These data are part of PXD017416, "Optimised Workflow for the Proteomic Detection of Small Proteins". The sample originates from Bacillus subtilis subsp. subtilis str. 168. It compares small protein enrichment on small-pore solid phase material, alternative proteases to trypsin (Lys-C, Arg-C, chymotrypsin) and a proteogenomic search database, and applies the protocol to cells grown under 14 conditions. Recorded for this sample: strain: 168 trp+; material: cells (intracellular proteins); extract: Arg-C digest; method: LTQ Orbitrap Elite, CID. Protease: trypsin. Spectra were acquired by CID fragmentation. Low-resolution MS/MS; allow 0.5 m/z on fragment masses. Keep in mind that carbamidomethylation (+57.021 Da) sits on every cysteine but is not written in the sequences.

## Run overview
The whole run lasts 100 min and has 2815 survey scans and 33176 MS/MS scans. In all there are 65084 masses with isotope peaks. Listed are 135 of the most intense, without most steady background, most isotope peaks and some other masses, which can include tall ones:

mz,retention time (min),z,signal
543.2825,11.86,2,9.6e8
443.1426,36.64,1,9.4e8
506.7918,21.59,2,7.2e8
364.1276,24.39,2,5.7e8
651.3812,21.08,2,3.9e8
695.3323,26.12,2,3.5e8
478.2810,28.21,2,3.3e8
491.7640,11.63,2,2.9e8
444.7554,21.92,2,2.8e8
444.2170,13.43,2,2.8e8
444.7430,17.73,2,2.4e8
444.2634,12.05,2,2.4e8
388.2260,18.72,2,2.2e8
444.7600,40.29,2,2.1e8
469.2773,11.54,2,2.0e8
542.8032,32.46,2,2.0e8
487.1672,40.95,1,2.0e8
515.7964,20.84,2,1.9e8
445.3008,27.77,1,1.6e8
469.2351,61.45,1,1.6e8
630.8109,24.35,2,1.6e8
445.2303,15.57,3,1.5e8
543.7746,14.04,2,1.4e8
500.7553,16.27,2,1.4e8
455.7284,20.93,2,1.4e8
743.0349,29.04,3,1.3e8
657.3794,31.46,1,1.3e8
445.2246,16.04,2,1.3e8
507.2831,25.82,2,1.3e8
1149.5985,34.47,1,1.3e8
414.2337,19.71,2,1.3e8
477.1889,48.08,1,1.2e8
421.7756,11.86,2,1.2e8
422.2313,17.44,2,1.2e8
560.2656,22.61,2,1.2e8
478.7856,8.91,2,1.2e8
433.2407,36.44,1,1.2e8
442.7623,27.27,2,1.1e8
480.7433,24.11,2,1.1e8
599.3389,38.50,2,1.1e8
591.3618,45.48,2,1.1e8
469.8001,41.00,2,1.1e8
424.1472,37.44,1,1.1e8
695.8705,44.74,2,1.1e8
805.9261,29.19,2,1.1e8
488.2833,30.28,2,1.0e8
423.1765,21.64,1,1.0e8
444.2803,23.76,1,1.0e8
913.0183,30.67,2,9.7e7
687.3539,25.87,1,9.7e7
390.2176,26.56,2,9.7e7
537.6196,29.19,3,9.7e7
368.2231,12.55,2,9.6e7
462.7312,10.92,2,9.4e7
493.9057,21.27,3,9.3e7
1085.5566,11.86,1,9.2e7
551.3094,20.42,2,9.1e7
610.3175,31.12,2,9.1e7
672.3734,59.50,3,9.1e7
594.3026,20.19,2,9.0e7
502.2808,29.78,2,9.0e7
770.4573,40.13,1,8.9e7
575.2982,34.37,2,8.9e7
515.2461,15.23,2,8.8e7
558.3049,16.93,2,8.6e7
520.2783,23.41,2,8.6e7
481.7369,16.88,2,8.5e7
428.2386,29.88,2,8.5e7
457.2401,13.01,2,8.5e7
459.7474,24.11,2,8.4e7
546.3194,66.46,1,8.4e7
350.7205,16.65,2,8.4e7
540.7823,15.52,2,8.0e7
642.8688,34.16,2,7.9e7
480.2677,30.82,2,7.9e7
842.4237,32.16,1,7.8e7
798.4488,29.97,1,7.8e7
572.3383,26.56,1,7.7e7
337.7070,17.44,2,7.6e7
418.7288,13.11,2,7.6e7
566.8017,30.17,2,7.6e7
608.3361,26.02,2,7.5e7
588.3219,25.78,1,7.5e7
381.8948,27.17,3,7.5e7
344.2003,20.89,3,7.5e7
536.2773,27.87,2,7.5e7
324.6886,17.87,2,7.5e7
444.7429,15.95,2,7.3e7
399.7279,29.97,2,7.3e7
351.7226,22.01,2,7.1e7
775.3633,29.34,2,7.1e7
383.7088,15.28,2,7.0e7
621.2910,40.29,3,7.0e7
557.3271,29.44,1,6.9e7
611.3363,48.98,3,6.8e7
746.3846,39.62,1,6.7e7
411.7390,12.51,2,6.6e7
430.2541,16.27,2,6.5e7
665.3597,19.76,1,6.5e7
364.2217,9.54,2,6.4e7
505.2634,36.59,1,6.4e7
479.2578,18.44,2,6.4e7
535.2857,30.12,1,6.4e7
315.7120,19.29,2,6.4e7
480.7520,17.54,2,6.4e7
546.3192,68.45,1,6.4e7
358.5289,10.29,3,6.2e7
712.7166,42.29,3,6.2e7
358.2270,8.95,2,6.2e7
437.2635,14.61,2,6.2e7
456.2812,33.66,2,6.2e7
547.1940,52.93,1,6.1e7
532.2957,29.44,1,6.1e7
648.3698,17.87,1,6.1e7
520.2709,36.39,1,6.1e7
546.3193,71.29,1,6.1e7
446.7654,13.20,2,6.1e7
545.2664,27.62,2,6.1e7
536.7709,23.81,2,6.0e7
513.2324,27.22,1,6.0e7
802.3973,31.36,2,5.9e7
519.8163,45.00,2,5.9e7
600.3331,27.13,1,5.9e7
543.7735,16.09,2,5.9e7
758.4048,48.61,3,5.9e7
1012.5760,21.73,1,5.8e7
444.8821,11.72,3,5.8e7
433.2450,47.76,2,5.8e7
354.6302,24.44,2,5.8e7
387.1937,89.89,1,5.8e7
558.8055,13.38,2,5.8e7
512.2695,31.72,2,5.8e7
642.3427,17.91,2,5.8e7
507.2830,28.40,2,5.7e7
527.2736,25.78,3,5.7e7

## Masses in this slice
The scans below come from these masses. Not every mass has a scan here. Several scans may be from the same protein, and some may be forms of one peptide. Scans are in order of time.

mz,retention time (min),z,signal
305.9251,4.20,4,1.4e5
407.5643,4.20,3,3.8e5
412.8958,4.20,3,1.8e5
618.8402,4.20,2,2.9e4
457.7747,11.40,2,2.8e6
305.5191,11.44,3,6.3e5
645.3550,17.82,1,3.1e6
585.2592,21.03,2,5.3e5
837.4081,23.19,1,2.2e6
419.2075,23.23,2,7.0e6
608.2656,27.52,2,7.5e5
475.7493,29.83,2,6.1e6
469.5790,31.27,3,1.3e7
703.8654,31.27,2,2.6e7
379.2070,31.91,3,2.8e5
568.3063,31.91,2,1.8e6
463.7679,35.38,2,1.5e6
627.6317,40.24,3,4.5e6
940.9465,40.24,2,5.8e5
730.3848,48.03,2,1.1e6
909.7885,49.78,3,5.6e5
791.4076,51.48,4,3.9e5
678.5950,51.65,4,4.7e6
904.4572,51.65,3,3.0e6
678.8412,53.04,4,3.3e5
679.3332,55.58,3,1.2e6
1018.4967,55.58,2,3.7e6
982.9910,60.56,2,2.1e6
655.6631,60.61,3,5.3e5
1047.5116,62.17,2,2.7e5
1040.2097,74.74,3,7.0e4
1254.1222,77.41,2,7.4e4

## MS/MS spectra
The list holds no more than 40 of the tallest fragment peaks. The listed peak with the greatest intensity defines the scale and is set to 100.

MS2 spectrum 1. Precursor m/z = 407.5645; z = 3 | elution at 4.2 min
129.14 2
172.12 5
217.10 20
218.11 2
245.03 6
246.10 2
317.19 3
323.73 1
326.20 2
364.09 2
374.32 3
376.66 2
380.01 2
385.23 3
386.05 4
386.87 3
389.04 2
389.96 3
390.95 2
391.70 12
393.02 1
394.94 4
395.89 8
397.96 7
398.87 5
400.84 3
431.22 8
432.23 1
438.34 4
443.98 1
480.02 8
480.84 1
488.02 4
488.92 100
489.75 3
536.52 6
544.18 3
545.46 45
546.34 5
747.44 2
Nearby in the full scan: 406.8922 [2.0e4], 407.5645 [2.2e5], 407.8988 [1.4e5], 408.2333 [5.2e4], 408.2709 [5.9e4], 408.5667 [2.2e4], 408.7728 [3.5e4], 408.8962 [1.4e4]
Best candidate: MITKTSKNAAR
Conf.: almost certain
Source protein: Large ribosomal subunit protein uL18 (rplR, P46899)
Peak labels:
129.14 2 ?
172.12 5 ?
217.10 20 a2
218.11 2 ?
245.03 6 b2
246.10 2 ?
317.19 3 y3
323.73 1 ?
326.20 2 ?
364.09 2 ?
374.32 3 y7 2+
376.66 2 ?
380.01 2 ?
385.23 3 ?
386.05 4 ?
386.87 3 ?
389.04 2 ?
389.96 3 ?
390.95 2 ?
391.70 12 ?
393.02 1 ?
394.94 4 ?
395.89 8 b7 2+
397.96 7 ?
398.87 5 ?
400.84 3 ?
431.22 8 y4
432.23 1 y4 iso1
438.34 4 y8 2+
443.98 1 ?
480.02 8 y9-H2O 2+ or b9-NH3 2+
480.84 1 ?
488.02 4 ?
488.92 100 y9 2+
489.75 3 ?
536.52 6 ?
544.18 3 ?
545.46 45 y10 2+
546.34 5 ?
747.44 2 y7

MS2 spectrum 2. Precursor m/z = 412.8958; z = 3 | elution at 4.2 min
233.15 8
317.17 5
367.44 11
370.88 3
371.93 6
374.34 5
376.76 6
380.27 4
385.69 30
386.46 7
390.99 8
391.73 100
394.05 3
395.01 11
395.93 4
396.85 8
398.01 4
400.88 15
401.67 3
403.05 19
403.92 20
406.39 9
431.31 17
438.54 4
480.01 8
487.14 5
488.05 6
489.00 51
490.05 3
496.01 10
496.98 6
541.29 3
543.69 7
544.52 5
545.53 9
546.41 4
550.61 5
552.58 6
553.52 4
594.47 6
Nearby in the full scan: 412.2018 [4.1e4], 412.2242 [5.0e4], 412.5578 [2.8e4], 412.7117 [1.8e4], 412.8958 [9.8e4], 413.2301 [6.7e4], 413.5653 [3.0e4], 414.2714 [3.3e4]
Compared with scan 1, the neutral mass is about 15.99 Da heavier. The peaks in common include that scan's y3, y4, y7 2+, y9 2+ and y10 2+. Shifted by that mass, divided by the ion's charge: scan 1's b7 2+ to 403.92.
Best candidate: M[Oxidation]ITKTSKNAAR
Conf.: almost certain
Source protein: Large ribosomal subunit protein uL18 (rplR, P46899)
Peak labels:
233.15 8 a2
317.17 5 y3
367.44 11 ?
370.88 3 ?
371.93 6 ?
374.34 5 y7 2+
376.76 6 ?
380.27 4 ?
385.69 30 ?
386.46 7 ?
390.99 8 ?
391.73 100 ?
394.05 3 ?
395.01 11 b7-H2O 2+
395.93 4 ?
396.85 8 ?
398.01 4 ?
400.88 15 ?
401.67 3 ?
403.05 19 ?
403.92 20 b7 2+
406.39 9 ?
431.31 17 y4
438.54 4 ?
480.01 8 y9-H2O 2+
487.14 5 ?
488.05 6 ?
489.00 51 y9 2+
490.05 3 ?
496.01 10 ?
496.98 6 ?
541.29 3 ?
543.69 7 ?
544.52 5 ?
545.53 9 y10 2+
546.41 4 ?
550.61 5 ?
552.58 6 ?
553.52 4 ?
594.47 6 ?

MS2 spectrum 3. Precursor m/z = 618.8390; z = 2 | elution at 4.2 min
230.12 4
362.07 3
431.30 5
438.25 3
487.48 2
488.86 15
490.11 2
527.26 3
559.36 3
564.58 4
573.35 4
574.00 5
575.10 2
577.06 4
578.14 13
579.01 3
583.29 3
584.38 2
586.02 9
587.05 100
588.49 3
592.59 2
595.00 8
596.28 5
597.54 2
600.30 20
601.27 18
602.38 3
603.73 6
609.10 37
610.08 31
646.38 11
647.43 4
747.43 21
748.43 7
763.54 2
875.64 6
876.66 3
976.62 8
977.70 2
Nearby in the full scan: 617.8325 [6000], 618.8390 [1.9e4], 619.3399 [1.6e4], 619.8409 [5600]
Compared with scan 1, the neutral mass is about 15.99 Da heavier. The peaks in common include that scan's y4, y7 and y9 2+.
Best candidate: M[Oxidation]ITKTSKNAAR
Conf.: almost certain
Source protein: Large ribosomal subunit protein uL18 (rplR, P46899)
Peak labels:
230.12 4 ?
362.07 3 ?
431.30 5 y4
438.25 3 ?
487.48 2 ?
488.86 15 y9 2+
490.11 2 ?
527.26 3 ?
559.36 3 y5
564.58 4 ?
573.35 4 b5-H2O
574.00 5 ?
575.10 2 ?
577.06 4 ?
578.14 13 ?
579.01 3 ?
583.29 3 ?
584.38 2 ?
586.02 9 ?
587.05 100 ?
588.49 3 ?
592.59 2 ?
595.00 8 ?
596.28 5 ?
597.54 2 ?
600.30 20 ?
601.27 18 ?
602.38 3 ?
603.73 6 ?
609.10 37 ?
610.08 31 ?
646.38 11 y6
647.43 4 y6 iso1
747.43 21 y7
748.43 7 y7 iso1
763.54 2 ?
875.64 6 y8
876.66 3 y8 iso1
976.62 8 y9
977.70 2 y9 iso1

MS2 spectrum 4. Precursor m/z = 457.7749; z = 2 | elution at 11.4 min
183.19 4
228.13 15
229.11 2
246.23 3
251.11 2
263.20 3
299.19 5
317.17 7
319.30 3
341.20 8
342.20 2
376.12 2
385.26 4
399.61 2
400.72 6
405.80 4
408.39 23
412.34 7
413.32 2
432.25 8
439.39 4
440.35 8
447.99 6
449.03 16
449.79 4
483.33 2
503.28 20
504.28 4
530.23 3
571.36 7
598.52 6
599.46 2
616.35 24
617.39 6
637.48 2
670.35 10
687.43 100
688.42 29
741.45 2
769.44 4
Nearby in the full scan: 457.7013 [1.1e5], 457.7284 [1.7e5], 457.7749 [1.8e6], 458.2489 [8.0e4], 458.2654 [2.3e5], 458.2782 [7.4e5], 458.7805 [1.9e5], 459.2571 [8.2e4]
Best candidate: VKALADAAR
Conf.: almost certain
Source protein: Large ribosomal subunit protein uL18 (rplR, P46899)
Peak labels:
183.19 4 ?
228.13 15 b2 or y2-H2O
229.11 2 ?
246.23 3 y2
251.11 2 ?
263.20 3 ?
299.19 5 ?
317.17 7 y3
319.30 3 ?
341.20 8 ?
342.20 2 ?
376.12 2 ?
385.26 4 ?
399.61 2 ?
400.72 6 ?
405.80 4 ?
408.39 23 y8 2+
412.34 7 b4
413.32 2 b4 iso1
432.25 8 y4
439.39 4 ?
440.35 8 ?
447.99 6 ?
449.03 16 precursor-H2O 2+
449.79 4 ?
483.33 2 b5
503.28 20 y5
504.28 4 y5 iso1
530.23 3 ?
571.36 7 ?
598.52 6 ?
599.46 2 ?
616.35 24 y6
617.39 6 y6 iso1
637.48 2 ?
670.35 10 y7-NH3
687.43 100 y7
688.42 29 y7 iso1
741.45 2 ?
769.44 4 ?

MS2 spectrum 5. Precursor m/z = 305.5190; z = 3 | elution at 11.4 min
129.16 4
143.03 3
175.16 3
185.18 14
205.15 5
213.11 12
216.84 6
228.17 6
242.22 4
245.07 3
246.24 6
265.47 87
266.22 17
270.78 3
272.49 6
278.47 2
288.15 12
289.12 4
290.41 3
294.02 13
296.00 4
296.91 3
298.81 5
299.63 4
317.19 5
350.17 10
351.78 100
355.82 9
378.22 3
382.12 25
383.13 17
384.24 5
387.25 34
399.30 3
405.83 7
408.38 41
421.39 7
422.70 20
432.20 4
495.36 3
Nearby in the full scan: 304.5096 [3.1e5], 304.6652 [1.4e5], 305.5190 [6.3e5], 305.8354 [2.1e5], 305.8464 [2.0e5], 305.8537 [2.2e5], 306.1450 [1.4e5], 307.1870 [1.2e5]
Same neutral mass as scan 4, at another charge and at about the same time. Recurring here: scan 4's y2, y3, y4 and y8 2+.
Best candidate: VKALADAAR
Conf.: highly likely
Source protein: Large ribosomal subunit protein uL18 (rplR, P46899)
Peak labels:
129.16 4 ?
143.03 3 ?
175.16 3 y1
185.18 14 ?
205.15 5 ?
213.11 12 ?
216.84 6 ?
228.17 6 ?
242.22 4 ?
245.07 3 ?
246.24 6 y2
265.47 87 ?
266.22 17 ?
270.78 3 ?
272.49 6 ?
278.47 2 ?
288.15 12 ?
289.12 4 ?
290.41 3 ?
294.02 13 ?
296.00 4 ?
296.91 3 ?
298.81 5 ?
299.63 4 ?
317.19 5 y3
350.17 10 ?
351.78 100 ?
355.82 9 ?
378.22 3 ?
382.12 25 ?
383.13 17 ?
384.24 5 ?
387.25 34 ?
399.30 3 ?
405.83 7 ?
408.38 41 y8 2+
421.39 7 ?
422.70 20 ?
432.20 4 y4
495.36 3 ?

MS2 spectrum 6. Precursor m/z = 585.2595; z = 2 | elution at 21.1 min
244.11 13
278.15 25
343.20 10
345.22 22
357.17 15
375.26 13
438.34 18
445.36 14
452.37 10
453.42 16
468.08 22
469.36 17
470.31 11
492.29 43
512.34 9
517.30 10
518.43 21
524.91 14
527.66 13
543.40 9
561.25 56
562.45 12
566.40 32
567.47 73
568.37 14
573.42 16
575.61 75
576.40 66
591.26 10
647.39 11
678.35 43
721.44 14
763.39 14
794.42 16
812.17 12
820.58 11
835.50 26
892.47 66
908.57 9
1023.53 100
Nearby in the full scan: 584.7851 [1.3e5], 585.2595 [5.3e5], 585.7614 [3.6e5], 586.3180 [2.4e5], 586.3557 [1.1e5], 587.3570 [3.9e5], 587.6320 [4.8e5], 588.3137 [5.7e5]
Best candidate: KESFSPSEMQ
Conf.: almost certain
Source protein: UPF0435 protein YfkK (yfkK, O35019)
Peak labels:
244.11 13 ?
278.15 25 y2
343.20 10 ?
345.22 22 b3
357.17 15 ?
375.26 13 ?
438.34 18 ?
445.36 14 ?
452.37 10 ?
453.42 16 ?
468.08 22 ?
469.36 17 ?
470.31 11 ?
492.29 43 b4
512.34 9 ?
517.30 10 ?
518.43 21 ?
524.91 14 ?
527.66 13 ?
543.40 9 ?
561.25 56 b5-H2O
562.45 12 b5-H2O iso1
566.40 32 ?
567.47 73 ?
568.37 14 ?
573.42 16 ?
575.61 75 ?
576.40 66 ?
591.26 10 y5
647.39 11 ?
678.35 43 y6
721.44 14 ?
763.39 14 b7
794.42 16 ?
812.17 12 ?
820.58 11 ?
835.50 26 ?
892.47 66 b8
908.57 9 ?
1023.53 100 b9

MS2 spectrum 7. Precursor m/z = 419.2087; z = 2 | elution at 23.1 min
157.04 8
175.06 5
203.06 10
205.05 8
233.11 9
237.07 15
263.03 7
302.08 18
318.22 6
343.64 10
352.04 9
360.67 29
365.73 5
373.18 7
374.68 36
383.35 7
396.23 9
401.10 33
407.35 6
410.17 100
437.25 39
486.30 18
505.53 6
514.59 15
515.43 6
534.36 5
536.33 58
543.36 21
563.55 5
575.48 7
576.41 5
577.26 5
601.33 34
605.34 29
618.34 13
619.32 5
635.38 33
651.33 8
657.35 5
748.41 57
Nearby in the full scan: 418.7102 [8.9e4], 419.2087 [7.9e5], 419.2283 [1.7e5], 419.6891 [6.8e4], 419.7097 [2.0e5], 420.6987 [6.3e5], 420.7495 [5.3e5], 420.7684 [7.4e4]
Best candidate: SDVVFDR
Conf.: highly likely
Source protein: Large ribosomal subunit protein uL18 (rplR, P46899)
Peak labels:
157.04 8 y1-H2O
175.06 5 ?
203.06 10 b2
205.05 8 ?
233.11 9 ?
237.07 15 ?
263.03 7 ?
302.08 18 b3
318.22 6 y5 2+
343.64 10 ?
352.04 9 ?
360.67 29 ?
365.73 5 ?
373.18 7 a4
374.68 36 ?
383.35 7 b4-H2O
396.23 9 ?
401.10 33 b4
407.35 6 ?
410.17 100 precursor-H2O 2+
437.25 39 y3
486.30 18 ?
505.53 6 ?
514.59 15 ?
515.43 6 ?
534.36 5 ?
536.33 58 y4
543.36 21 ?
563.55 5 ?
575.48 7 ?
576.41 5 ?
577.26 5 ?
601.33 34 ?
605.34 29 ?
618.34 13 y5-NH3
619.32 5 y5-NH3 iso1
635.38 33 y5
651.33 8 ?
657.35 5 ?
748.41 57 ?

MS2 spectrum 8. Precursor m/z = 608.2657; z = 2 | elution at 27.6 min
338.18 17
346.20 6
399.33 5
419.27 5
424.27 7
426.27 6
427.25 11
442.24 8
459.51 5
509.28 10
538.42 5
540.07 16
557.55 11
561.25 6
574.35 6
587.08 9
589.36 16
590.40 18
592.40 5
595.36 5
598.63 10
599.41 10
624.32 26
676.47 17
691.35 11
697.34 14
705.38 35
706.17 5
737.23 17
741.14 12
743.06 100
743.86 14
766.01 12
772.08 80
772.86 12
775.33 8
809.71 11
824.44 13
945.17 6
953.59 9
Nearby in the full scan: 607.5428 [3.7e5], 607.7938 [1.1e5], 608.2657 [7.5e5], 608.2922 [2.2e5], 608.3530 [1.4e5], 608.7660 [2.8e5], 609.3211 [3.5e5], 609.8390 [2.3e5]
Best candidate: FDESIDYGNR
Conf.: highly likely
Source protein: Ribosome-binding factor A (rbfA, P32731)
Peak labels:
338.18 17 ?
346.20 6 y3
399.33 5 ?
419.27 5 ?
424.27 7 ?
426.27 6 ?
427.25 11 ?
442.24 8 ?
459.51 5 ?
509.28 10 y4
538.42 5 ?
540.07 16 ?
557.55 11 ?
561.25 6 ?
574.35 6 b5-H2O
587.08 9 ?
589.36 16 ?
590.40 18 ?
592.40 5 b5
595.36 5 ?
598.63 10 ?
599.41 10 ?
624.32 26 y5
676.47 17 ?
691.35 11 ?
697.34 14 ?
705.38 35 ?
706.17 5 ?
737.23 17 ?
741.14 12 ?
743.06 100 ?
743.86 14 ?
766.01 12 ?
772.08 80 ?
772.86 12 ?
775.33 8 ?
809.71 11 ?
824.44 13 y7
945.17 6 ?
953.59 9 y8

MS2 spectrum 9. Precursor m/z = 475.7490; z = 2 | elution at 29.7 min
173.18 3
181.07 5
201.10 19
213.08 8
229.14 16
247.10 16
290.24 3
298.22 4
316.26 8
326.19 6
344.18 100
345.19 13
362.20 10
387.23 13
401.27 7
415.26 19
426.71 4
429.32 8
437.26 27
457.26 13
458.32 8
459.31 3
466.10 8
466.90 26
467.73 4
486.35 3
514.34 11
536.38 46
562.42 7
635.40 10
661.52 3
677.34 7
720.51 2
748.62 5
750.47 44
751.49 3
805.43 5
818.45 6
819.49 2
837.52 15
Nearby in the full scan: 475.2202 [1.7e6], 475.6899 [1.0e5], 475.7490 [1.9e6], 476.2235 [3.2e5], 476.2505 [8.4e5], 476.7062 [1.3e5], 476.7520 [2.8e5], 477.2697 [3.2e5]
Compared with scan 7, this peptide measures about 113.08 Da heavier. Shared peaks include that scan's y3, y4 and y5. Shifted by that mass: scan 7's b2 to 316.26 (b3 here), b3 to 415.26 (b4 here), b4 to 514.34 (b5 here).
Best candidate: ISDVVFDR
Conf.: almost certain
Source protein: Large ribosomal subunit protein uL18 (rplR, P46899)
Peak labels:
173.18 3 a2
181.07 5 ?
201.10 19 b2
213.08 8 ?
229.14 16 ?
247.10 16 ?
290.24 3 y2
298.22 4 b3-H2O
316.26 8 b3
326.19 6 ?
344.18 100 ?
345.19 13 ?
362.20 10 ?
387.23 13 a4
401.27 7 ?
415.26 19 b4
426.71 4 ?
429.32 8 ?
437.26 27 y3
457.26 13 ?
458.32 8 ?
459.31 3 ?
466.10 8 ?
466.90 26 precursor-H2O 2+
467.73 4 ?
486.35 3 a5
514.34 11 b5
536.38 46 y4
562.42 7 ?
635.40 10 y5
661.52 3 b6
677.34 7 ?
720.51 2 ?
748.62 5 ?
750.47 44 y6
751.49 3 y6 iso1
805.43 5 ?
818.45 6 ?
819.49 2 ?
837.52 15 y7

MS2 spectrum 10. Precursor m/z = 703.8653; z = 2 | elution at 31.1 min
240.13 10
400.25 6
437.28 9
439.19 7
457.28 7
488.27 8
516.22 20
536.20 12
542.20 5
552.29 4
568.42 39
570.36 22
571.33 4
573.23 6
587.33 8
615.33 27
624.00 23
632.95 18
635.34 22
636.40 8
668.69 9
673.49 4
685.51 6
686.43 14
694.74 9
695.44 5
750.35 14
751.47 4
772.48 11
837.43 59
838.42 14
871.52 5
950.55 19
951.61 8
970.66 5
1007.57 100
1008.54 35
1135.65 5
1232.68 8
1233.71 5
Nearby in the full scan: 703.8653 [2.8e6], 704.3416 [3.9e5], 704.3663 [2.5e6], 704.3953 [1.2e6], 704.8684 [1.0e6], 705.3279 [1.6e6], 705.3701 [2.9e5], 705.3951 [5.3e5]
Against scan 9, this peptide measures about 456.23 Da heavier. Recurring here: that scan's y3, y4, y5, y6 and y7. Shifted by that mass: that scan's b3 to 772.48 (b8 here), b4 to 871.52 (b9 here), b5 to 970.66 (b10 here).
Best candidate: AAEKGISDVVFDR
Conf.: almost certain
Source protein: Large ribosomal subunit protein uL18 (rplR, P46899)
Peak labels:
240.13 10 ?
400.25 6 b4
437.28 9 y3
439.19 7 b5-H2O
457.28 7 b5
488.27 8 ?
516.22 20 ?
536.20 12 y4
542.20 5 ?
552.29 4 b6-H2O
568.42 39 y10 2+
570.36 22 b6
571.33 4 b6 iso1
573.23 6 ?
587.33 8 ?
615.33 27 ?
624.00 23 y11-H2O 2+
632.95 18 y11 2+
635.34 22 y5
636.40 8 y5 iso1
668.69 9 y12 2+
673.49 4 ?
685.51 6 ?
686.43 14 ?
694.74 9 precursor-H2O 2+
695.44 5 ?
750.35 14 y6
751.47 4 y6 iso1
772.48 11 b8
837.43 59 y7
838.42 14 y7 iso1
871.52 5 b9
950.55 19 y8
951.61 8 y8 iso1
970.66 5 b10
1007.57 100 y9
1008.54 35 y9 iso1
1135.65 5 y10
1232.68 8 b12
1233.71 5 b12 iso1

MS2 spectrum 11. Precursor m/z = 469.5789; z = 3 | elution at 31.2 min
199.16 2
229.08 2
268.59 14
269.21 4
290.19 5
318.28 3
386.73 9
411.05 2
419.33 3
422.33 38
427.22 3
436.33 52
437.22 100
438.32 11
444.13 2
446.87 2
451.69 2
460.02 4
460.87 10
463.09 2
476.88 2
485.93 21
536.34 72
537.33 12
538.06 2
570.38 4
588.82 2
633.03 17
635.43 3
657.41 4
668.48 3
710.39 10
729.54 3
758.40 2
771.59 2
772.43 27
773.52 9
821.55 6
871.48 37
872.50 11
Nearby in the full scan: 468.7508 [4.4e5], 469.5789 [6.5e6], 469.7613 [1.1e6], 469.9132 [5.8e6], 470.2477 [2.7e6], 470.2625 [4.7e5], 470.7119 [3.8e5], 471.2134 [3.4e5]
Same neutral mass as scan 10, in a different charge state and at about the same time. Shared peaks include scan 10's b6, b8, b9, y3, y4, y5, y11 2+ and y12 2+.
Best candidate: AAEKGISDVVFDR
Conf.: almost certain
Source protein: Large ribosomal subunit protein uL18 (rplR, P46899)
Peak labels:
199.16 2 ?
229.08 2 b5 2+
268.59 14 y4 2+
269.21 4 ?
290.19 5 y2
318.28 3 y5 2+
386.73 9 b8 2+
411.05 2 ?
419.33 3 ?
422.33 38 y11 3+
427.22 3 b9-H2O 2+
436.33 52 b9 2+
437.22 100 y3
438.32 11 y3 iso1
444.13 2 ?
446.87 2 ?
451.69 2 ?
460.02 4 ?
460.87 10 ?
463.09 2 ?
476.88 2 b10-H2O 2+
485.93 21 b10 2+
536.34 72 y4
537.33 12 y4 iso1
538.06 2 ?
570.38 4 b6
588.82 2 ?
633.03 17 y11 2+
635.43 3 y5
657.41 4 b7
668.48 3 y12 2+
710.39 10 ?
729.54 3 ?
758.40 2 ?
771.59 2 ?
772.43 27 b8
773.52 9 b8 iso1
821.55 6 ?
871.48 37 b9
872.50 11 b9 iso1

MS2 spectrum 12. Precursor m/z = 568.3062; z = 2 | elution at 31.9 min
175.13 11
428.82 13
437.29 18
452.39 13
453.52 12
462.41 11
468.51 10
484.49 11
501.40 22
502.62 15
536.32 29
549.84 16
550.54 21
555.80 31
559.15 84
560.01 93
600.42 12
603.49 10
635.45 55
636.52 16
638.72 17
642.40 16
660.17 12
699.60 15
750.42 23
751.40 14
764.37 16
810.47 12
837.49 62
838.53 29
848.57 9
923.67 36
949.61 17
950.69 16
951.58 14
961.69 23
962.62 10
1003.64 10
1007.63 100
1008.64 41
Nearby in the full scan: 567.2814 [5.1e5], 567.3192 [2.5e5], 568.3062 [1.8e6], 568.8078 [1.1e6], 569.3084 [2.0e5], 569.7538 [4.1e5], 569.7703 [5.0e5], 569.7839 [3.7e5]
Against scan 9, this peptide measures about 185.11 Da heavier. The peaks in common include that scan's y3, y4, y5, y6 and y7. Moved by the same mass: scan 9's b3 to 501.40 (b5 here), b4 to 600.42 (b6 here), b5 to 699.60 (b7 here).
Best candidate: KGISDVVFDR
Conf.: almost certain
Source protein: Large ribosomal subunit protein uL18 (rplR, P46899)
Peak labels:
175.13 11 y1
428.82 13 ?
437.29 18 y3
452.39 13 ?
453.52 12 ?
462.41 11 ?
468.51 10 ?
484.49 11 ?
501.40 22 b5
502.62 15 ?
536.32 29 y4
549.84 16 ?
550.54 21 ?
555.80 31 ?
559.15 84 precursor-H2O 2+
560.01 93 ?
600.42 12 b6
603.49 10 ?
635.45 55 y5
636.52 16 y5 iso1
638.72 17 ?
642.40 16 ?
660.17 12 ?
699.60 15 b7
750.42 23 y6
751.40 14 y6 iso1
764.37 16 ?
810.47 12 ?
837.49 62 y7
838.53 29 y7 iso1
848.57 9 ?
923.67 36 ?
949.61 17 ?
950.69 16 ?
951.58 14 ?
961.69 23 b9
962.62 10 b9 iso1
1003.64 10 ?
1007.63 100 y9
1008.64 41 y9 iso1

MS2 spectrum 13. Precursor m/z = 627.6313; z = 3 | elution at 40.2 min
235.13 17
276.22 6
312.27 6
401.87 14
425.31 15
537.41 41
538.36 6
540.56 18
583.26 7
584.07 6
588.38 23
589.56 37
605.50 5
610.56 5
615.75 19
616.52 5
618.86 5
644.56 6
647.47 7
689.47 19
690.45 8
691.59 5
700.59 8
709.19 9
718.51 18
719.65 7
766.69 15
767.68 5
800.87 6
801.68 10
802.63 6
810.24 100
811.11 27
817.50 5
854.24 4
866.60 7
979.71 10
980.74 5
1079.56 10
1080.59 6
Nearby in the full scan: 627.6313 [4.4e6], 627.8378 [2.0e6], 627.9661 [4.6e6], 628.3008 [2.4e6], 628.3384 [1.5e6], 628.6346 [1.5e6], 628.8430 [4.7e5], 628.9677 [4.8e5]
Best candidate: DFSDEKIEDLTYLHR
Conf.: highly likely
Source protein: UPF0435 protein YfkK (yfkK, O35019)
Peak labels:
235.13 17 a2
276.22 6 ?
312.27 6 y2
401.87 14 y6 2+
425.31 15 y3
537.41 41 ?
538.36 6 ?
540.56 18 b9 2+ or y13 3+
583.26 7 ?
584.07 6 ?
588.38 23 y4
589.56 37 y14 3+
605.50 5 ?
610.56 5 ?
615.75 19 ?
616.52 5 ?
618.86 5 ?
644.56 6 y10 2+
647.47 7 b11 2+
689.47 19 y5
690.45 8 y5 iso1
691.59 5 ?
700.59 8 ?
709.19 9 y11 2+
718.51 18 ?
719.65 7 ?
766.69 15 y12 2+
767.68 5 ?
800.87 6 ?
801.68 10 ?
802.63 6 ?
810.24 100 y13 2+
811.11 27 ?
817.50 5 b7-H2O
854.24 4 b14 2+
866.60 7 ?
979.71 10 ?
980.74 5 ?
1079.56 10 b9
1080.59 6 b9 iso1

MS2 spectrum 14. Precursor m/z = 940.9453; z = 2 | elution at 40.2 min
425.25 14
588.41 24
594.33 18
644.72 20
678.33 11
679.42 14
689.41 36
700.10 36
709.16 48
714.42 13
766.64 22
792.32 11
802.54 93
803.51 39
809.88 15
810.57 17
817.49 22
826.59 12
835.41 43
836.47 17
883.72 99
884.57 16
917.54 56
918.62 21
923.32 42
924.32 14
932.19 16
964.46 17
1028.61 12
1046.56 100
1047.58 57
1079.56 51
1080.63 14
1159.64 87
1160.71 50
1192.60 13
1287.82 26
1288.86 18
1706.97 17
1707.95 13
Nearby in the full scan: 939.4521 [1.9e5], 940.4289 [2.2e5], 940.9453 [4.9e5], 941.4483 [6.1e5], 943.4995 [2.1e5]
The same neutral mass as scan 13, in a different charge state and at about the same time. Recurring here: scan 13's b9, y3, y4, y5, y10 2+, y11 2+, y12 2+ and y13 2+.
Best candidate: DFSDEKIEDLTYLHR
Conf.: almost certain
Source protein: UPF0435 protein YfkK (yfkK, O35019)
Peak labels:
425.25 14 y3
588.41 24 y4
594.33 18 b5
644.72 20 y10 2+
678.33 11 ?
679.42 14 ?
689.41 36 y5
700.10 36 y11-H2O 2+
709.16 48 y11 2+
714.42 13 ?
766.64 22 y12 2+
792.32 11 ?
802.54 93 y6
803.51 39 y6 iso1
809.88 15 y13 2+
810.57 17 ?
817.49 22 b7-H2O
826.59 12 ?
835.41 43 b7
836.47 17 b7 iso1
883.72 99 y14 2+
884.57 16 ?
917.54 56 y7
918.62 21 y7 iso1
923.32 42 ?
924.32 14 ?
932.19 16 precursor-H2O 2+
964.46 17 b8
1028.61 12 y8-H2O
1046.56 100 y8
1047.58 57 y8 iso1
1079.56 51 b9
1080.63 14 b9 iso1
1159.64 87 y9
1160.71 50 y9 iso1
1192.60 13 b10
1287.82 26 y10
1288.86 18 y10 iso1
1706.97 17 b14
1707.95 13 b14 iso1

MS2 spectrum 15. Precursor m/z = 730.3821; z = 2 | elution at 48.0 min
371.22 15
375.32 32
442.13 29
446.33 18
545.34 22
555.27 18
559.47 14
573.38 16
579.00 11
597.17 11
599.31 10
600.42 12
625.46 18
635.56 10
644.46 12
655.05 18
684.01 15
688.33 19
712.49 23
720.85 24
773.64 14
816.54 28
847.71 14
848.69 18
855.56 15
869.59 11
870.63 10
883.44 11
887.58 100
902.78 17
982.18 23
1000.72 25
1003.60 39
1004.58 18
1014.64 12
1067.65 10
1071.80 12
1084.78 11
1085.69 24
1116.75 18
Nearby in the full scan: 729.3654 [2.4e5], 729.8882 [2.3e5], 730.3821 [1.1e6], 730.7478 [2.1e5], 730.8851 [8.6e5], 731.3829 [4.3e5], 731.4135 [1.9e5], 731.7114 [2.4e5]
Best candidate: EMQAIAQELASLR
Conf.: almost certain
Source protein: UPF0435 protein YfkK (yfkK, O35019)
Peak labels:
371.22 15 b3-H2O
375.32 32 y3
442.13 29 ?
446.33 18 y4
545.34 22 a5
555.27 18 b5-H2O
559.47 14 y5
573.38 16 b5
579.00 11 ?
597.17 11 ?
599.31 10 ?
600.42 12 y11 2+
625.46 18 ?
635.56 10 ?
644.46 12 b6
655.05 18 ?
684.01 15 ?
688.33 19 y6
712.49 23 ?
720.85 24 ?
773.64 14 ?
816.54 28 y7
847.71 14 ?
848.69 18 ?
855.56 15 ?
869.59 11 y8-H2O
870.63 10 ?
883.44 11 b8-H2O
887.58 100 y8
902.78 17 ?
982.18 23 ?
1000.72 25 y9
1003.60 39 ?
1004.58 18 ?
1014.64 12 b9
1067.65 10 b10-H2O
1071.80 12 y10
1084.78 11 ?
1085.69 24 b10
1116.75 18 ?

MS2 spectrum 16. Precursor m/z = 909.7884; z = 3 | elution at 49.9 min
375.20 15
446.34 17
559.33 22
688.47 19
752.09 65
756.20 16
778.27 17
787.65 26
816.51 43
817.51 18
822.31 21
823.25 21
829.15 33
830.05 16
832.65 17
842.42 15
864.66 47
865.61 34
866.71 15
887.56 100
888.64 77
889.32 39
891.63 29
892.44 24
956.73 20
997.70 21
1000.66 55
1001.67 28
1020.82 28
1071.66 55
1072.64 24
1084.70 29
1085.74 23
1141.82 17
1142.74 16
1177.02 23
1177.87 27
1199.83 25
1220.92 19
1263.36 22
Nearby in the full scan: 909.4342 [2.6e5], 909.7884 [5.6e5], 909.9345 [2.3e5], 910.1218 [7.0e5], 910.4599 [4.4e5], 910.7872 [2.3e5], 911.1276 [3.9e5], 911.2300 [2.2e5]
Compared with scan 15, this peptide measures about 1267.59 Da heavier. Recurring here: scan 15's y3, y4, y5, y6, y7, y8, y9 and y10.
Best candidate: MVM[Oxidation]KKESFSPSEMQAIAQELASLR
Conf.: more likely than not
Competing matches: M[Oxidation]VMKKESFSPSEMQAIAQELASLR - less likely; MVMKKESFSPSEM[Oxidation]QAIAQELASLR - less likely
Source protein: UPF0435 protein YfkK (yfkK, O35019)
Peak labels for the first candidate:
375.20 15 y3
446.34 17 y4
559.33 22 y5
688.47 19 y6
752.09 65 ?
756.20 16 ?
778.27 17 ?
787.65 26 ?
816.51 43 y7
817.51 18 y7 iso1
822.31 21 ?
823.25 21 ?
829.15 33 b14 2+
830.05 16 ?
832.65 17 ?
842.42 15 ?
864.66 47 b15 2+
865.61 34 ?
866.71 15 ?
887.56 100 y8
888.64 77 ?
889.32 39 ?
891.63 29 ?
892.44 24 ?
956.73 20 b17 2+
997.70 21 ?
1000.66 55 y9
1001.67 28 y9 iso1
1020.82 28 b18 2+
1071.66 55 y10
1072.64 24 y10 iso1
1084.70 29 b9
1085.74 23 b9 iso1
1141.82 17 b20 2+
1142.74 16 ?
1177.02 23 b21 2+
1177.87 27 ?
1199.83 25 y11
1220.92 19 b22 2+
1263.36 22 ?

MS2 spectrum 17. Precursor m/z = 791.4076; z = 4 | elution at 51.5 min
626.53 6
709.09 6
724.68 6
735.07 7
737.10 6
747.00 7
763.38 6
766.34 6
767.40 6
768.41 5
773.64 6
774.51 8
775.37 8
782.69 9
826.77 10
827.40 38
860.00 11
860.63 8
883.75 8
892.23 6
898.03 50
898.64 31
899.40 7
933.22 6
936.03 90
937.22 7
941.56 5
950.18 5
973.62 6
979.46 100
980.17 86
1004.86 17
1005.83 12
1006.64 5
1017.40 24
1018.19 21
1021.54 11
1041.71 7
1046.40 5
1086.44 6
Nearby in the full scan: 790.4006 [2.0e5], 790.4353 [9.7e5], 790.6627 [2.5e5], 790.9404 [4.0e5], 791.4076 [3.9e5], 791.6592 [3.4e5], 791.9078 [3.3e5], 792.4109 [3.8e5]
Best candidate: LNMLNVGVIKAEDFSDEKIEDLTYLHR
Conf.: highly likely
Source protein: UPF0435 protein YfkK (yfkK, O35019)
Peak labels:
626.53 6 ?
709.09 6 ?
724.68 6 ?
735.07 7 ?
737.10 6 ?
747.00 7 ?
763.38 6 ?
766.34 6 ?
767.40 6 ?
768.41 5 ?
773.64 6 ?
774.51 8 ?
775.37 8 ?
782.69 9 ?
826.77 10 y21 3+
827.40 38 ?
860.00 11 y22 3+
860.63 8 ?
883.75 8 ?
892.23 6 ?
898.03 50 y23 3+
898.64 31 ?
899.40 7 ?
933.22 6 ?
936.03 90 ?
937.22 7 ?
941.56 5 ?
950.18 5 ?
973.62 6 ?
979.46 100 y25 3+
980.17 86 ?
1004.86 17 ?
1005.83 12 ?
1006.64 5 ?
1017.40 24 y26 3+
1018.19 21 ?
1021.54 11 ?
1041.71 7 ?
1046.40 5 y8
1086.44 6 ?

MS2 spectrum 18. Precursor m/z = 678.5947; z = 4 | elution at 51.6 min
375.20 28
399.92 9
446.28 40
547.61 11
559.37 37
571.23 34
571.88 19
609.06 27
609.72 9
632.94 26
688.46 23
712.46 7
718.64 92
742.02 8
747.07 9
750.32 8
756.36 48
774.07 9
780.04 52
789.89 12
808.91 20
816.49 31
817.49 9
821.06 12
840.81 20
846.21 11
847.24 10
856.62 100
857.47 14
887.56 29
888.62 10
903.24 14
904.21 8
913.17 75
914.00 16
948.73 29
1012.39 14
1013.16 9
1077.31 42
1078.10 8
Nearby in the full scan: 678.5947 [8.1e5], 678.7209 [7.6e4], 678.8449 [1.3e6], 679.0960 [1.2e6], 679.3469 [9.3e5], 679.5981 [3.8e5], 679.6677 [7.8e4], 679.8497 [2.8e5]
Against scan 15, this peptide measures about 1251.60 Da heavier. Shared peaks include scan 15's y3, y4, y5, y6, y7 and y8.
Best candidate: MVMKKESFSPSEMQAIAQELASLR
Conf.: almost certain
Source protein: UPF0435 protein YfkK (yfkK, O35019)
Peak labels:
375.20 28 y3
399.92 9 ?
446.28 40 y4
547.61 11 b14 3+
559.37 37 y5
571.23 34 ?
571.88 19 ?
609.06 27 ?
609.72 9 ?
632.94 26 b17 3+
688.46 23 y6
712.46 7 b19-H2O 3+
718.64 92 b19 3+
742.02 8 ?
747.07 9 ?
750.32 8 ?
756.36 48 b20 3+ or b13 2+
774.07 9 y14 2+
780.04 52 b21 3+
789.89 12 ?
808.91 20 b22 3+
816.49 31 y7
817.49 9 y7 iso1
821.06 12 b14 2+
840.81 20 ?
846.21 11 ?
847.24 10 ?
856.62 100 b15 2+
857.47 14 ?
887.56 29 y8
888.62 10 y8 iso1
903.24 14 ?
904.21 8 ?
913.17 75 b16 2+
914.00 16 ?
948.73 29 b17 2+
1012.39 14 b18 2+
1013.16 9 ?
1077.31 42 b19 2+
1078.10 8 ?

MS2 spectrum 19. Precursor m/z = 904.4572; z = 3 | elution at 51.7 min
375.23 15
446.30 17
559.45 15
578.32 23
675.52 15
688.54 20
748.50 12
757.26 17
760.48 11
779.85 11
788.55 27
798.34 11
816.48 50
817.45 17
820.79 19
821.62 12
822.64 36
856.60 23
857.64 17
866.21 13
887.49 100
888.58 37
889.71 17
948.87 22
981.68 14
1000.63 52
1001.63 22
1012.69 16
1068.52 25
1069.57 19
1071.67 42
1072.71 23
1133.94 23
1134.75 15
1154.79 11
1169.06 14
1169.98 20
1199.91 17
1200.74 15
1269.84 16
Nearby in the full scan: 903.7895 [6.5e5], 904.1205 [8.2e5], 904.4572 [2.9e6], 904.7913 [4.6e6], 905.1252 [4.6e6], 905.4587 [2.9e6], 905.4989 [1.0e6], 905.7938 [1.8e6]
The same neutral mass as scan 18, in a different charge state and at about the same time. Recurring here: that scan's b18 2+, b21 3+, y3, y4, y5, y6, y7 and y8.
Best candidate: MVMKKESFSPSEMQAIAQELASLR
Conf.: highly likely
Source protein: UPF0435 protein YfkK (yfkK, O35019)
Peak labels:
375.23 15 y3
446.30 17 y4
559.45 15 y5
578.32 23 ?
675.52 15 b18 3+
688.54 20 y6
748.50 12 ?
757.26 17 b13 2+
760.48 11 ?
779.85 11 b21 3+
788.55 27 ?
798.34 11 ?
816.48 50 y7
817.45 17 ?
820.79 19 b14 2+
821.62 12 ?
822.64 36 y15 2+
856.60 23 b15 2+
857.64 17 ?
866.21 13 y16 2+
887.49 100 y8
888.58 37 y8 iso1
889.71 17 ?
948.87 22 b17 2+
981.68 14 ?
1000.63 52 y9
1001.63 22 y9 iso1
1012.69 16 b18 2+
1068.52 25 b9
1069.57 19 b9 iso1
1071.67 42 y10
1072.71 23 y10 iso1
1133.94 23 b20 2+
1134.75 15 ?
1154.79 11 ?
1169.06 14 b21 2+
1169.98 20 ?
1199.91 17 ?
1200.74 15 ?
1269.84 16 ?

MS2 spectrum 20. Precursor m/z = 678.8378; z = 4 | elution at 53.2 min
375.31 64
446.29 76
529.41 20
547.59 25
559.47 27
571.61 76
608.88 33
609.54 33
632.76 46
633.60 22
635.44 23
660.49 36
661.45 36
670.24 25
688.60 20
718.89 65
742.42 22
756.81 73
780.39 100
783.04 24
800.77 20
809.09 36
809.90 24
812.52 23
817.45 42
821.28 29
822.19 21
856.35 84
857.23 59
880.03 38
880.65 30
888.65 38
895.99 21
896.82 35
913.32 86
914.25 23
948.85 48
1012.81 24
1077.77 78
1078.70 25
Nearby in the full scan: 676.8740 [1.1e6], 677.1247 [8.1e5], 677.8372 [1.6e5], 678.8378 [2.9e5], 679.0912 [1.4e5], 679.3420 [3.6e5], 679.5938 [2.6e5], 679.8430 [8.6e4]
Against scan 19, the neutral mass is about 0.97 Da heavier. Shared peaks include scan 19's b14 2+, b15 2+, b17 2+, y3, y4, y5 and y6.
Best candidate: MVMKKESFSPSEMQAIAQ[Deamidated]ELASLR
Conf.: highly likely
Source protein: UPF0435 protein YfkK (yfkK, O35019)
Peak labels:
375.31 64 y3
446.29 76 y4
529.41 20 ?
547.59 25 ?
559.47 27 y5
571.61 76 b15 3+
608.88 33 ?
609.54 33 ?
632.76 46 b17 3+
633.60 22 ?
635.44 23 ?
660.49 36 ?
661.45 36 ?
670.24 25 ?
688.60 20 y6
718.89 65 b19 3+
742.42 22 ?
756.81 73 b13 2+ or b20 3+
780.39 100 b21 3+
783.04 24 ?
800.77 20 ?
809.09 36 ?
809.90 24 ?
812.52 23 ?
817.45 42 y7
821.28 29 b14 2+
822.19 21 ?
856.35 84 b15 2+
857.23 59 ?
880.03 38 ?
880.65 30 ?
888.65 38 y8
895.99 21 ?
896.82 35 ?
913.32 86 b16 2+
914.25 23 ?
948.85 48 b17 2+
1012.81 24 ?
1077.77 78 b19 2+
1078.70 25 ?

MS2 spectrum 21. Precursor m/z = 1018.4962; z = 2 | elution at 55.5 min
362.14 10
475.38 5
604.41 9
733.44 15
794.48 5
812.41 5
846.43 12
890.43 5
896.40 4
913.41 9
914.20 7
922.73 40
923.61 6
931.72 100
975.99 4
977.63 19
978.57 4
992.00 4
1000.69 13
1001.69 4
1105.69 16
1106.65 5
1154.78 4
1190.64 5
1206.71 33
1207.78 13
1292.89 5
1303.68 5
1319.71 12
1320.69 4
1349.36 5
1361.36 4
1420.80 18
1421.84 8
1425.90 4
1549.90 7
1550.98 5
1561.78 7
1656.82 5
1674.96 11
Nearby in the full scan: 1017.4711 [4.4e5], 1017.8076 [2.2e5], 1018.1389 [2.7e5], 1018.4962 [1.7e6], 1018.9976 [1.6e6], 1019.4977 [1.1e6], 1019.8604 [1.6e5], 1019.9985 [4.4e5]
Best candidate: SSPNTETLTQMIEEISQK
Conf.: almost certain
Source protein: UPF0435 protein YfkK (yfkK, O35019)
Peak labels:
362.14 10 y3
475.38 5 y4
604.41 9 y5
733.44 15 y6
794.48 5 ?
812.41 5 b8-H2O
846.43 12 y7
890.43 5 ?
896.40 4 ?
913.41 9 b9-H2O
914.20 7 ?
922.73 40 y16-H2O 2+
923.61 6 ?
931.72 100 y16 2+
975.99 4 ?
977.63 19 y8
978.57 4 y8 iso1
992.00 4 ?
1000.69 13 ?
1001.69 4 ?
1105.69 16 y9
1106.65 5 y9 iso1
1154.78 4 ?
1190.64 5 b11
1206.71 33 y10
1207.78 13 y10 iso1
1292.89 5 ?
1303.68 5 b12
1319.71 12 y11
1320.69 4 y11 iso1
1349.36 5 ?
1361.36 4 ?
1420.80 18 y12
1421.84 8 y12 iso1
1425.90 4 ?
1549.90 7 y13
1550.98 5 y13 iso1
1561.78 7 b14
1656.82 5 b15-H2O
1674.96 11 b15

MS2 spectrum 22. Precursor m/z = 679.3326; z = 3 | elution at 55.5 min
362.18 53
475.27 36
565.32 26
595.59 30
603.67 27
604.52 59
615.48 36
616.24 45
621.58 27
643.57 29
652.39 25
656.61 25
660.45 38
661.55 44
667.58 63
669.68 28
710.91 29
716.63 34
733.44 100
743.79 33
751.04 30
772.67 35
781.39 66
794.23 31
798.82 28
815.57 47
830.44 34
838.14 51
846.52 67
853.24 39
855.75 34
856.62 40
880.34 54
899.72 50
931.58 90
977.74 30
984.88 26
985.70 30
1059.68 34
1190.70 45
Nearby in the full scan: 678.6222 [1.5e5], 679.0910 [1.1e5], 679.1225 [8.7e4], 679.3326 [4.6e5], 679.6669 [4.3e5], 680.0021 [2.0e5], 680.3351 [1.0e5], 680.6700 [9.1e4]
The same neutral mass as scan 21, at another charge and at about the same time. Recurring here: that scan's b11, y3, y4, y5, y6, y7 and y8.
Best candidate: SSPNTETLTQMIEEISQK
Conf.: almost certain
Source protein: UPF0435 protein YfkK (yfkK, O35019)
Peak labels:
362.18 53 y3
475.27 36 y4
565.32 26 ?
595.59 30 ?
603.67 27 y10 2+
604.52 59 y5
615.48 36 ?
616.24 45 b6
621.58 27 ?
643.57 29 b12-H2O 2+
652.39 25 b12 2+
656.61 25 ?
660.45 38 y11 2+
661.55 44 ?
667.58 63 ?
669.68 28 ?
710.91 29 y12 2+
716.63 34 ?
733.44 100 y6
743.79 33 ?
751.04 30 ?
772.67 35 ?
781.39 66 b14 2+
794.23 31 ?
798.82 28 ?
815.57 47 ?
830.44 34 b8
838.14 51 b15 2+
846.52 67 y7
853.24 39 ?
855.75 34 ?
856.62 40 ?
880.34 54 ?
899.72 50 ?
931.58 90 y16 2+ or b9
977.74 30 y8
984.88 26 ?
985.70 30 ?
1059.68 34 b10
1190.70 45 b11

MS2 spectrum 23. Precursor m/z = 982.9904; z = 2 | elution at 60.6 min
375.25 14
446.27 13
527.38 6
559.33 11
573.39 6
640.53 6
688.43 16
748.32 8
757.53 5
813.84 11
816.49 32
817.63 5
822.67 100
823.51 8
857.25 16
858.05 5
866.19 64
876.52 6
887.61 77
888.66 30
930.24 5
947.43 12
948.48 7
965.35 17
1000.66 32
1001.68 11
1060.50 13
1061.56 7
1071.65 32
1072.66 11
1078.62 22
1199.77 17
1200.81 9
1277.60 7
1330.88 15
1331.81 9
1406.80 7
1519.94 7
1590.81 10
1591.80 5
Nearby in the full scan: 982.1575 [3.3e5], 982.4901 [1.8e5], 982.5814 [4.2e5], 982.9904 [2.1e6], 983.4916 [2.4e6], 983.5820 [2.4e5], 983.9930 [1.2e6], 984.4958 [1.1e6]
Against scan 15, the neutral mass is about 505.22 Da heavier. Recurring here: scan 15's y3, y4, y5, y6, y7, y8, y9 and y10. Shifted by that mass: scan 15's b5 to 1078.62 (b10 here), b9 to 1519.94 (b14 here), b10 to 1590.81 (b15 here).
Best candidate: SFSPSEMQAIAQELASLR
Conf.: almost certain
Source protein: UPF0435 protein YfkK (yfkK, O35019)
Peak labels:
375.25 14 y3
446.27 13 y4
527.38 6 y10-H2O 2+
559.33 11 y5
573.39 6 ?
640.53 6 ?
688.43 16 y6
748.32 8 b7-H2O
757.53 5 ?
813.84 11 ?
816.49 32 y7
817.63 5 y7 iso1
822.67 100 y15 2+
823.51 8 ?
857.25 16 y16-H2O 2+
858.05 5 ?
866.19 64 y16 2+
876.52 6 b8-H2O
887.61 77 y8
888.66 30 y8 iso1
930.24 5 ?
947.43 12 b9-H2O
948.48 7 ?
965.35 17 b9
1000.66 32 y9
1001.68 11 y9 iso1
1060.50 13 b10-H2O
1061.56 7 ?
1071.65 32 y10
1072.66 11 y10 iso1
1078.62 22 b10
1199.77 17 y11
1200.81 9 y11 iso1
1277.60 7 b12
1330.88 15 y12
1331.81 9 y12 iso1
1406.80 7 b13
1519.94 7 b14
1590.81 10 b15
1591.80 5 b15 iso1

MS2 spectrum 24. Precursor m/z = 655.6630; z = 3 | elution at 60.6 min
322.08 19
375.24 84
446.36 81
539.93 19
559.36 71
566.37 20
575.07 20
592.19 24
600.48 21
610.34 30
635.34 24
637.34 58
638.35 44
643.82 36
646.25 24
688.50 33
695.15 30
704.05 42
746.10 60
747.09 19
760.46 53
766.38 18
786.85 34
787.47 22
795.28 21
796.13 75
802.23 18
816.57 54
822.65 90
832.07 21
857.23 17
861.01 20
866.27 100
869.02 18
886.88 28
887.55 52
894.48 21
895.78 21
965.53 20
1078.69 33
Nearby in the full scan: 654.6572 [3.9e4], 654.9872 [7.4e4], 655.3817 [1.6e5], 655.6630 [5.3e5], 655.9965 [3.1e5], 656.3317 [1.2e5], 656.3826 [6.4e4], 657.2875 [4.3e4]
Same neutral mass as scan 23, at another charge and at about the same time. Recurring here: that scan's y3, y4, y5, y6, y7, y8, y15 2+ and y16 2+.
Best candidate: SFSPSEMQAIAQELASLR
Conf.: almost certain
Source protein: UPF0435 protein YfkK (yfkK, O35019)
Peak labels:
322.08 19 b3
375.24 84 y3
446.36 81 y4
539.93 19 b10 2+
559.36 71 y5
566.37 20 b11-H2O 2+
575.07 20 ?
592.19 24 ?
600.48 21 y11 2+
610.34 30 ?
635.34 24 b6
637.34 58 ?
638.35 44 ?
643.82 36 ?
646.25 24 ?
688.50 33 y6
695.15 30 b13-H2O 2+
704.05 42 b13 2+
746.10 60 ?
747.09 19 ?
760.46 53 b14 2+
766.38 18 b7
786.85 34 ?
787.47 22 ?
795.28 21 ?
796.13 75 b15 2+
802.23 18 ?
816.57 54 y7
822.65 90 y15 2+
832.07 21 ?
857.23 17 y16-H2O 2+
861.01 20 ?
866.27 100 y16 2+
869.02 18 ?
886.88 28 ?
887.55 52 y8
894.48 21 b8
895.78 21 ?
965.53 20 b9
1078.69 33 b10

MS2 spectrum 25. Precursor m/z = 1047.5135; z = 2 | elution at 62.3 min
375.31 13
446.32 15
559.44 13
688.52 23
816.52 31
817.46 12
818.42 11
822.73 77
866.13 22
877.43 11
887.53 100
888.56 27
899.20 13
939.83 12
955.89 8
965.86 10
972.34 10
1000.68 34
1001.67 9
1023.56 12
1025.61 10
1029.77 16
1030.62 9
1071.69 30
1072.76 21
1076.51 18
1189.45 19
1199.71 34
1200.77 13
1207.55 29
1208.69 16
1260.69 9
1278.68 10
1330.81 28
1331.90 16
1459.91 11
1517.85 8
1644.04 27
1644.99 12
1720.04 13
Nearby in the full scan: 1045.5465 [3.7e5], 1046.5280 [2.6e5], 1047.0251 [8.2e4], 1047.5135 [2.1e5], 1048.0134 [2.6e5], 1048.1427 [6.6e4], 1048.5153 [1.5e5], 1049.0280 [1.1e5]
Compared with scan 24, the neutral mass is about 129.05 Da heavier. The peaks in common include that scan's y3, y4, y5, y6, y7, y8, y15 2+ and y16 2+. Shifted by that mass: that scan's b8 to 1023.56 (b9 here), b10 to 1207.55 (b11 here).
Best candidate: ESFSPSEMQAIAQELASLR
Conf.: almost certain
Source protein: UPF0435 protein YfkK (yfkK, O35019)
Peak labels:
375.31 13 y3
446.32 15 y4
559.44 13 y5
688.52 23 y6
816.52 31 y7
817.46 12 y7 iso1
818.42 11 ?
822.73 77 y15 2+
866.13 22 y16 2+
877.43 11 b8-H2O
887.53 100 y8
888.56 27 y8 iso1
899.20 13 ?
939.83 12 y17 2+
955.89 8 ?
965.86 10 ?
972.34 10 ?
1000.68 34 y9
1001.67 9 y9 iso1
1023.56 12 b9
1025.61 10 ?
1029.77 16 ?
1030.62 9 ?
1071.69 30 y10
1072.76 21 y10 iso1
1076.51 18 b10-H2O
1189.45 19 ?
1199.71 34 y11
1200.77 13 y11 iso1
1207.55 29 b11
1208.69 16 b11 iso1
1260.69 9 b12-H2O
1278.68 10 b12
1330.81 28 y12
1331.90 16 y12 iso1
1459.91 11 y13
1517.85 8 b14-H2O
1644.04 27 y15
1644.99 12 y15 iso1
1720.04 13 ?

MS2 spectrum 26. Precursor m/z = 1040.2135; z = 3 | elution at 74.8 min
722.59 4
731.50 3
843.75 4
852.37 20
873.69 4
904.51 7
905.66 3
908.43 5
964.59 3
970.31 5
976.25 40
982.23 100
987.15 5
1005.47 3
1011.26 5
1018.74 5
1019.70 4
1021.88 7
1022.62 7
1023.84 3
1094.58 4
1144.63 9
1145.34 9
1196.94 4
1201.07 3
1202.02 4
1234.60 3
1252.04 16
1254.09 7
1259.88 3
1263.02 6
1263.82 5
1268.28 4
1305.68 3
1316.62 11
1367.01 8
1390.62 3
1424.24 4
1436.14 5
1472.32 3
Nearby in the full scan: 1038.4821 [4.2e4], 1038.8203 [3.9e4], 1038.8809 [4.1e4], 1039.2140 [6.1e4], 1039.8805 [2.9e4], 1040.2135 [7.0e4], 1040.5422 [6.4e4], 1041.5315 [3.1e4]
Best candidate: SSPNTETLTQMIEEISQKLNMLNVGVIK selected as M+1
Conf.: more likely than not
Competing matches: SSPNTETLTQMIEEISQKLN[Deamidated]MLNVGVIK - less likely
Source protein: UPF0435 protein YfkK (yfkK, O35019)
Peak labels for the first candidate:
722.59 4 ?
731.50 3 ?
843.75 4 y15 2+
852.37 20 ?
873.69 4 y8
904.51 7 ?
905.66 3 ?
908.43 5 ?
964.59 3 y17 2+
970.31 5 ?
976.25 40 y26-H2O 3+ or y26-NH3 3+
982.23 100 y26 3+
987.15 5 ?
1005.47 3 ?
1011.26 5 ?
1018.74 5 ?
1019.70 4 ?
1021.88 7 ?
1022.62 7 ?
1023.84 3 ?
1094.58 4 ?
1144.63 9 y20 2+
1145.34 9 ?
1196.94 4 ?
1201.07 3 y21 2+
1202.02 4 ?
1234.60 3 ?
1252.04 16 y22 2+
1254.09 7 ?
1259.88 3 ?
1263.02 6 ?
1263.82 5 ?
1268.28 4 ?
1305.68 3 ?
1316.62 11 y23 2+
1367.01 8 y24 2+
1390.62 3 ?
1424.24 4 ?
1436.14 5 ?
1472.32 3 y26 2+

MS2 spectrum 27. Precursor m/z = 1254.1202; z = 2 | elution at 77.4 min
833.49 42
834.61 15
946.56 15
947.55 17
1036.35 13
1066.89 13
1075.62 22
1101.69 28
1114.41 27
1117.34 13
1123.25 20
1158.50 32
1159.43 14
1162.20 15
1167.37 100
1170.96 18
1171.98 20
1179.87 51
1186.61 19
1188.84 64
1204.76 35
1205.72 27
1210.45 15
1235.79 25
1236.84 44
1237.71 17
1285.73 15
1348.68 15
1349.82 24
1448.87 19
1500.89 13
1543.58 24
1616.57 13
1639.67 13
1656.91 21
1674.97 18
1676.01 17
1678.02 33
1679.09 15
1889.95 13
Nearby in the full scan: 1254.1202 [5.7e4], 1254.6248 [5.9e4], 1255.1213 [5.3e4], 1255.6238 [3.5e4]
Compared with scan 21, the neutral mass is about 471.25 Da heavier. Shared peaks include scan 21's b15. Shifted by that mass: scan 21's y3 to 833.49 (y7 here), y4 to 946.56 (y8 here), y5 to 1075.62 (y9 here), y6 to 1204.76 (y10 here), y8 to 1448.87 (y12 here).
Best candidate: SSPNTETLTQMIEEISQKLNML
Conf.: almost certain
Source protein: UPF0435 protein YfkK (yfkK, O35019)
Peak labels:
833.49 42 y7
834.61 15 y7 iso1
946.56 15 y8
947.55 17 ?
1036.35 13 ?
1066.89 13 ?
1075.62 22 y9
1101.69 28 ?
1114.41 27 ?
1117.34 13 ?
1123.25 20 b20 2+
1158.50 32 ?
1159.43 14 ?
1162.20 15 ?
1167.37 100 y20 2+
1170.96 18 ?
1171.98 20 ?
1179.87 51 ?
1186.61 19 ?
1188.84 64 b21 2+
1204.76 35 y10
1205.72 27 y10 iso1
1210.45 15 ?
1235.79 25 ?
1236.84 44 ?
1237.71 17 ?
1285.73 15 b12-H2O
1348.68 15 ?
1349.82 24 ?
1448.87 19 y12
1500.89 13 ?
1543.58 24 ?
1616.57 13 ?
1639.67 13 ?
1656.91 21 b15-H2O
1674.97 18 b15
1676.01 17 b15 iso1
1678.02 33 y14
1679.09 15 y14 iso1
1889.95 13 b17

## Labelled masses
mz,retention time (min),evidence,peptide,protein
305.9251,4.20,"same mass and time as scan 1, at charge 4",MITKTSKNAAR,rplR
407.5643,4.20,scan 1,MITKTSKNAAR,rplR
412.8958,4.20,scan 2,M[Oxidation]ITKTSKNAAR,rplR
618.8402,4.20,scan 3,M[Oxidation]ITKTSKNAAR,rplR
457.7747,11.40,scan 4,VKALADAAR,rplR
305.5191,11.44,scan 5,VKALADAAR,rplR
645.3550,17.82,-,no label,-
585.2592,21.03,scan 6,KESFSPSEMQ,yfkK
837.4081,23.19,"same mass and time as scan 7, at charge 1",SDVVFDR,rplR
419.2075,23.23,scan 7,SDVVFDR,rplR
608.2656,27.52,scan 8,FDESIDYGNR,rbfA
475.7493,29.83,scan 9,ISDVVFDR,rplR
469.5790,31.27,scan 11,AAEKGISDVVFDR,rplR
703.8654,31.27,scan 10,AAEKGISDVVFDR,rplR
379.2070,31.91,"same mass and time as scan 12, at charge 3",KGISDVVFDR,rplR
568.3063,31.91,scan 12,KGISDVVFDR,rplR
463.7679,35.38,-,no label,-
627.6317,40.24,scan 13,DFSDEKIEDLTYLHR,yfkK
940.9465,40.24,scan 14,DFSDEKIEDLTYLHR,yfkK
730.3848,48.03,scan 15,EMQAIAQELASLR,yfkK
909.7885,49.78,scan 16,MVM[Oxidation]KKESFSPSEMQAIAQELASLR (site uncertain),yfkK
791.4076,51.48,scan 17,LNMLNVGVIKAEDFSDEKIEDLTYLHR,yfkK
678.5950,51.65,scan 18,MVMKKESFSPSEMQAIAQELASLR,yfkK
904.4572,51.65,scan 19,MVMKKESFSPSEMQAIAQELASLR,yfkK
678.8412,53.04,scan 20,MVMKKESFSPSEMQAIAQ[Deamidated]ELASLR,yfkK
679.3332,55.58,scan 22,SSPNTETLTQMIEEISQK,yfkK
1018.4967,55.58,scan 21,SSPNTETLTQMIEEISQK,yfkK
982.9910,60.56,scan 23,SFSPSEMQAIAQELASLR,yfkK
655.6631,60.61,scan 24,SFSPSEMQAIAQELASLR,yfkK
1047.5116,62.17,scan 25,ESFSPSEMQAIAQELASLR,yfkK
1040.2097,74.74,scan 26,SSPNTETLTQMIEEISQKLNMLNVGVIK selected as M+1 (uncertain),yfkK
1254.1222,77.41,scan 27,SSPNTETLTQMIEEISQKLNML,yfkK

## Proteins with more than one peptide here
- Scans 1, 2, 3, 4, 5, 7, 9, 10, 11 and 12: 6 peptides of Large ribosomal subunit protein uL18 (rplR, P46899). These scans cover residues 1-11, 85-97 and 106-114 of its 120 residues.
- Scans 6, 13, 14, 15, 16, 17, 18, 19, 20, 21, 22, 23, 24, 25, 26 and 27: 10 peptides of UPF0435 protein YfkK (yfkK, O35019). These scans cover residues 2-70 of its 71 residues.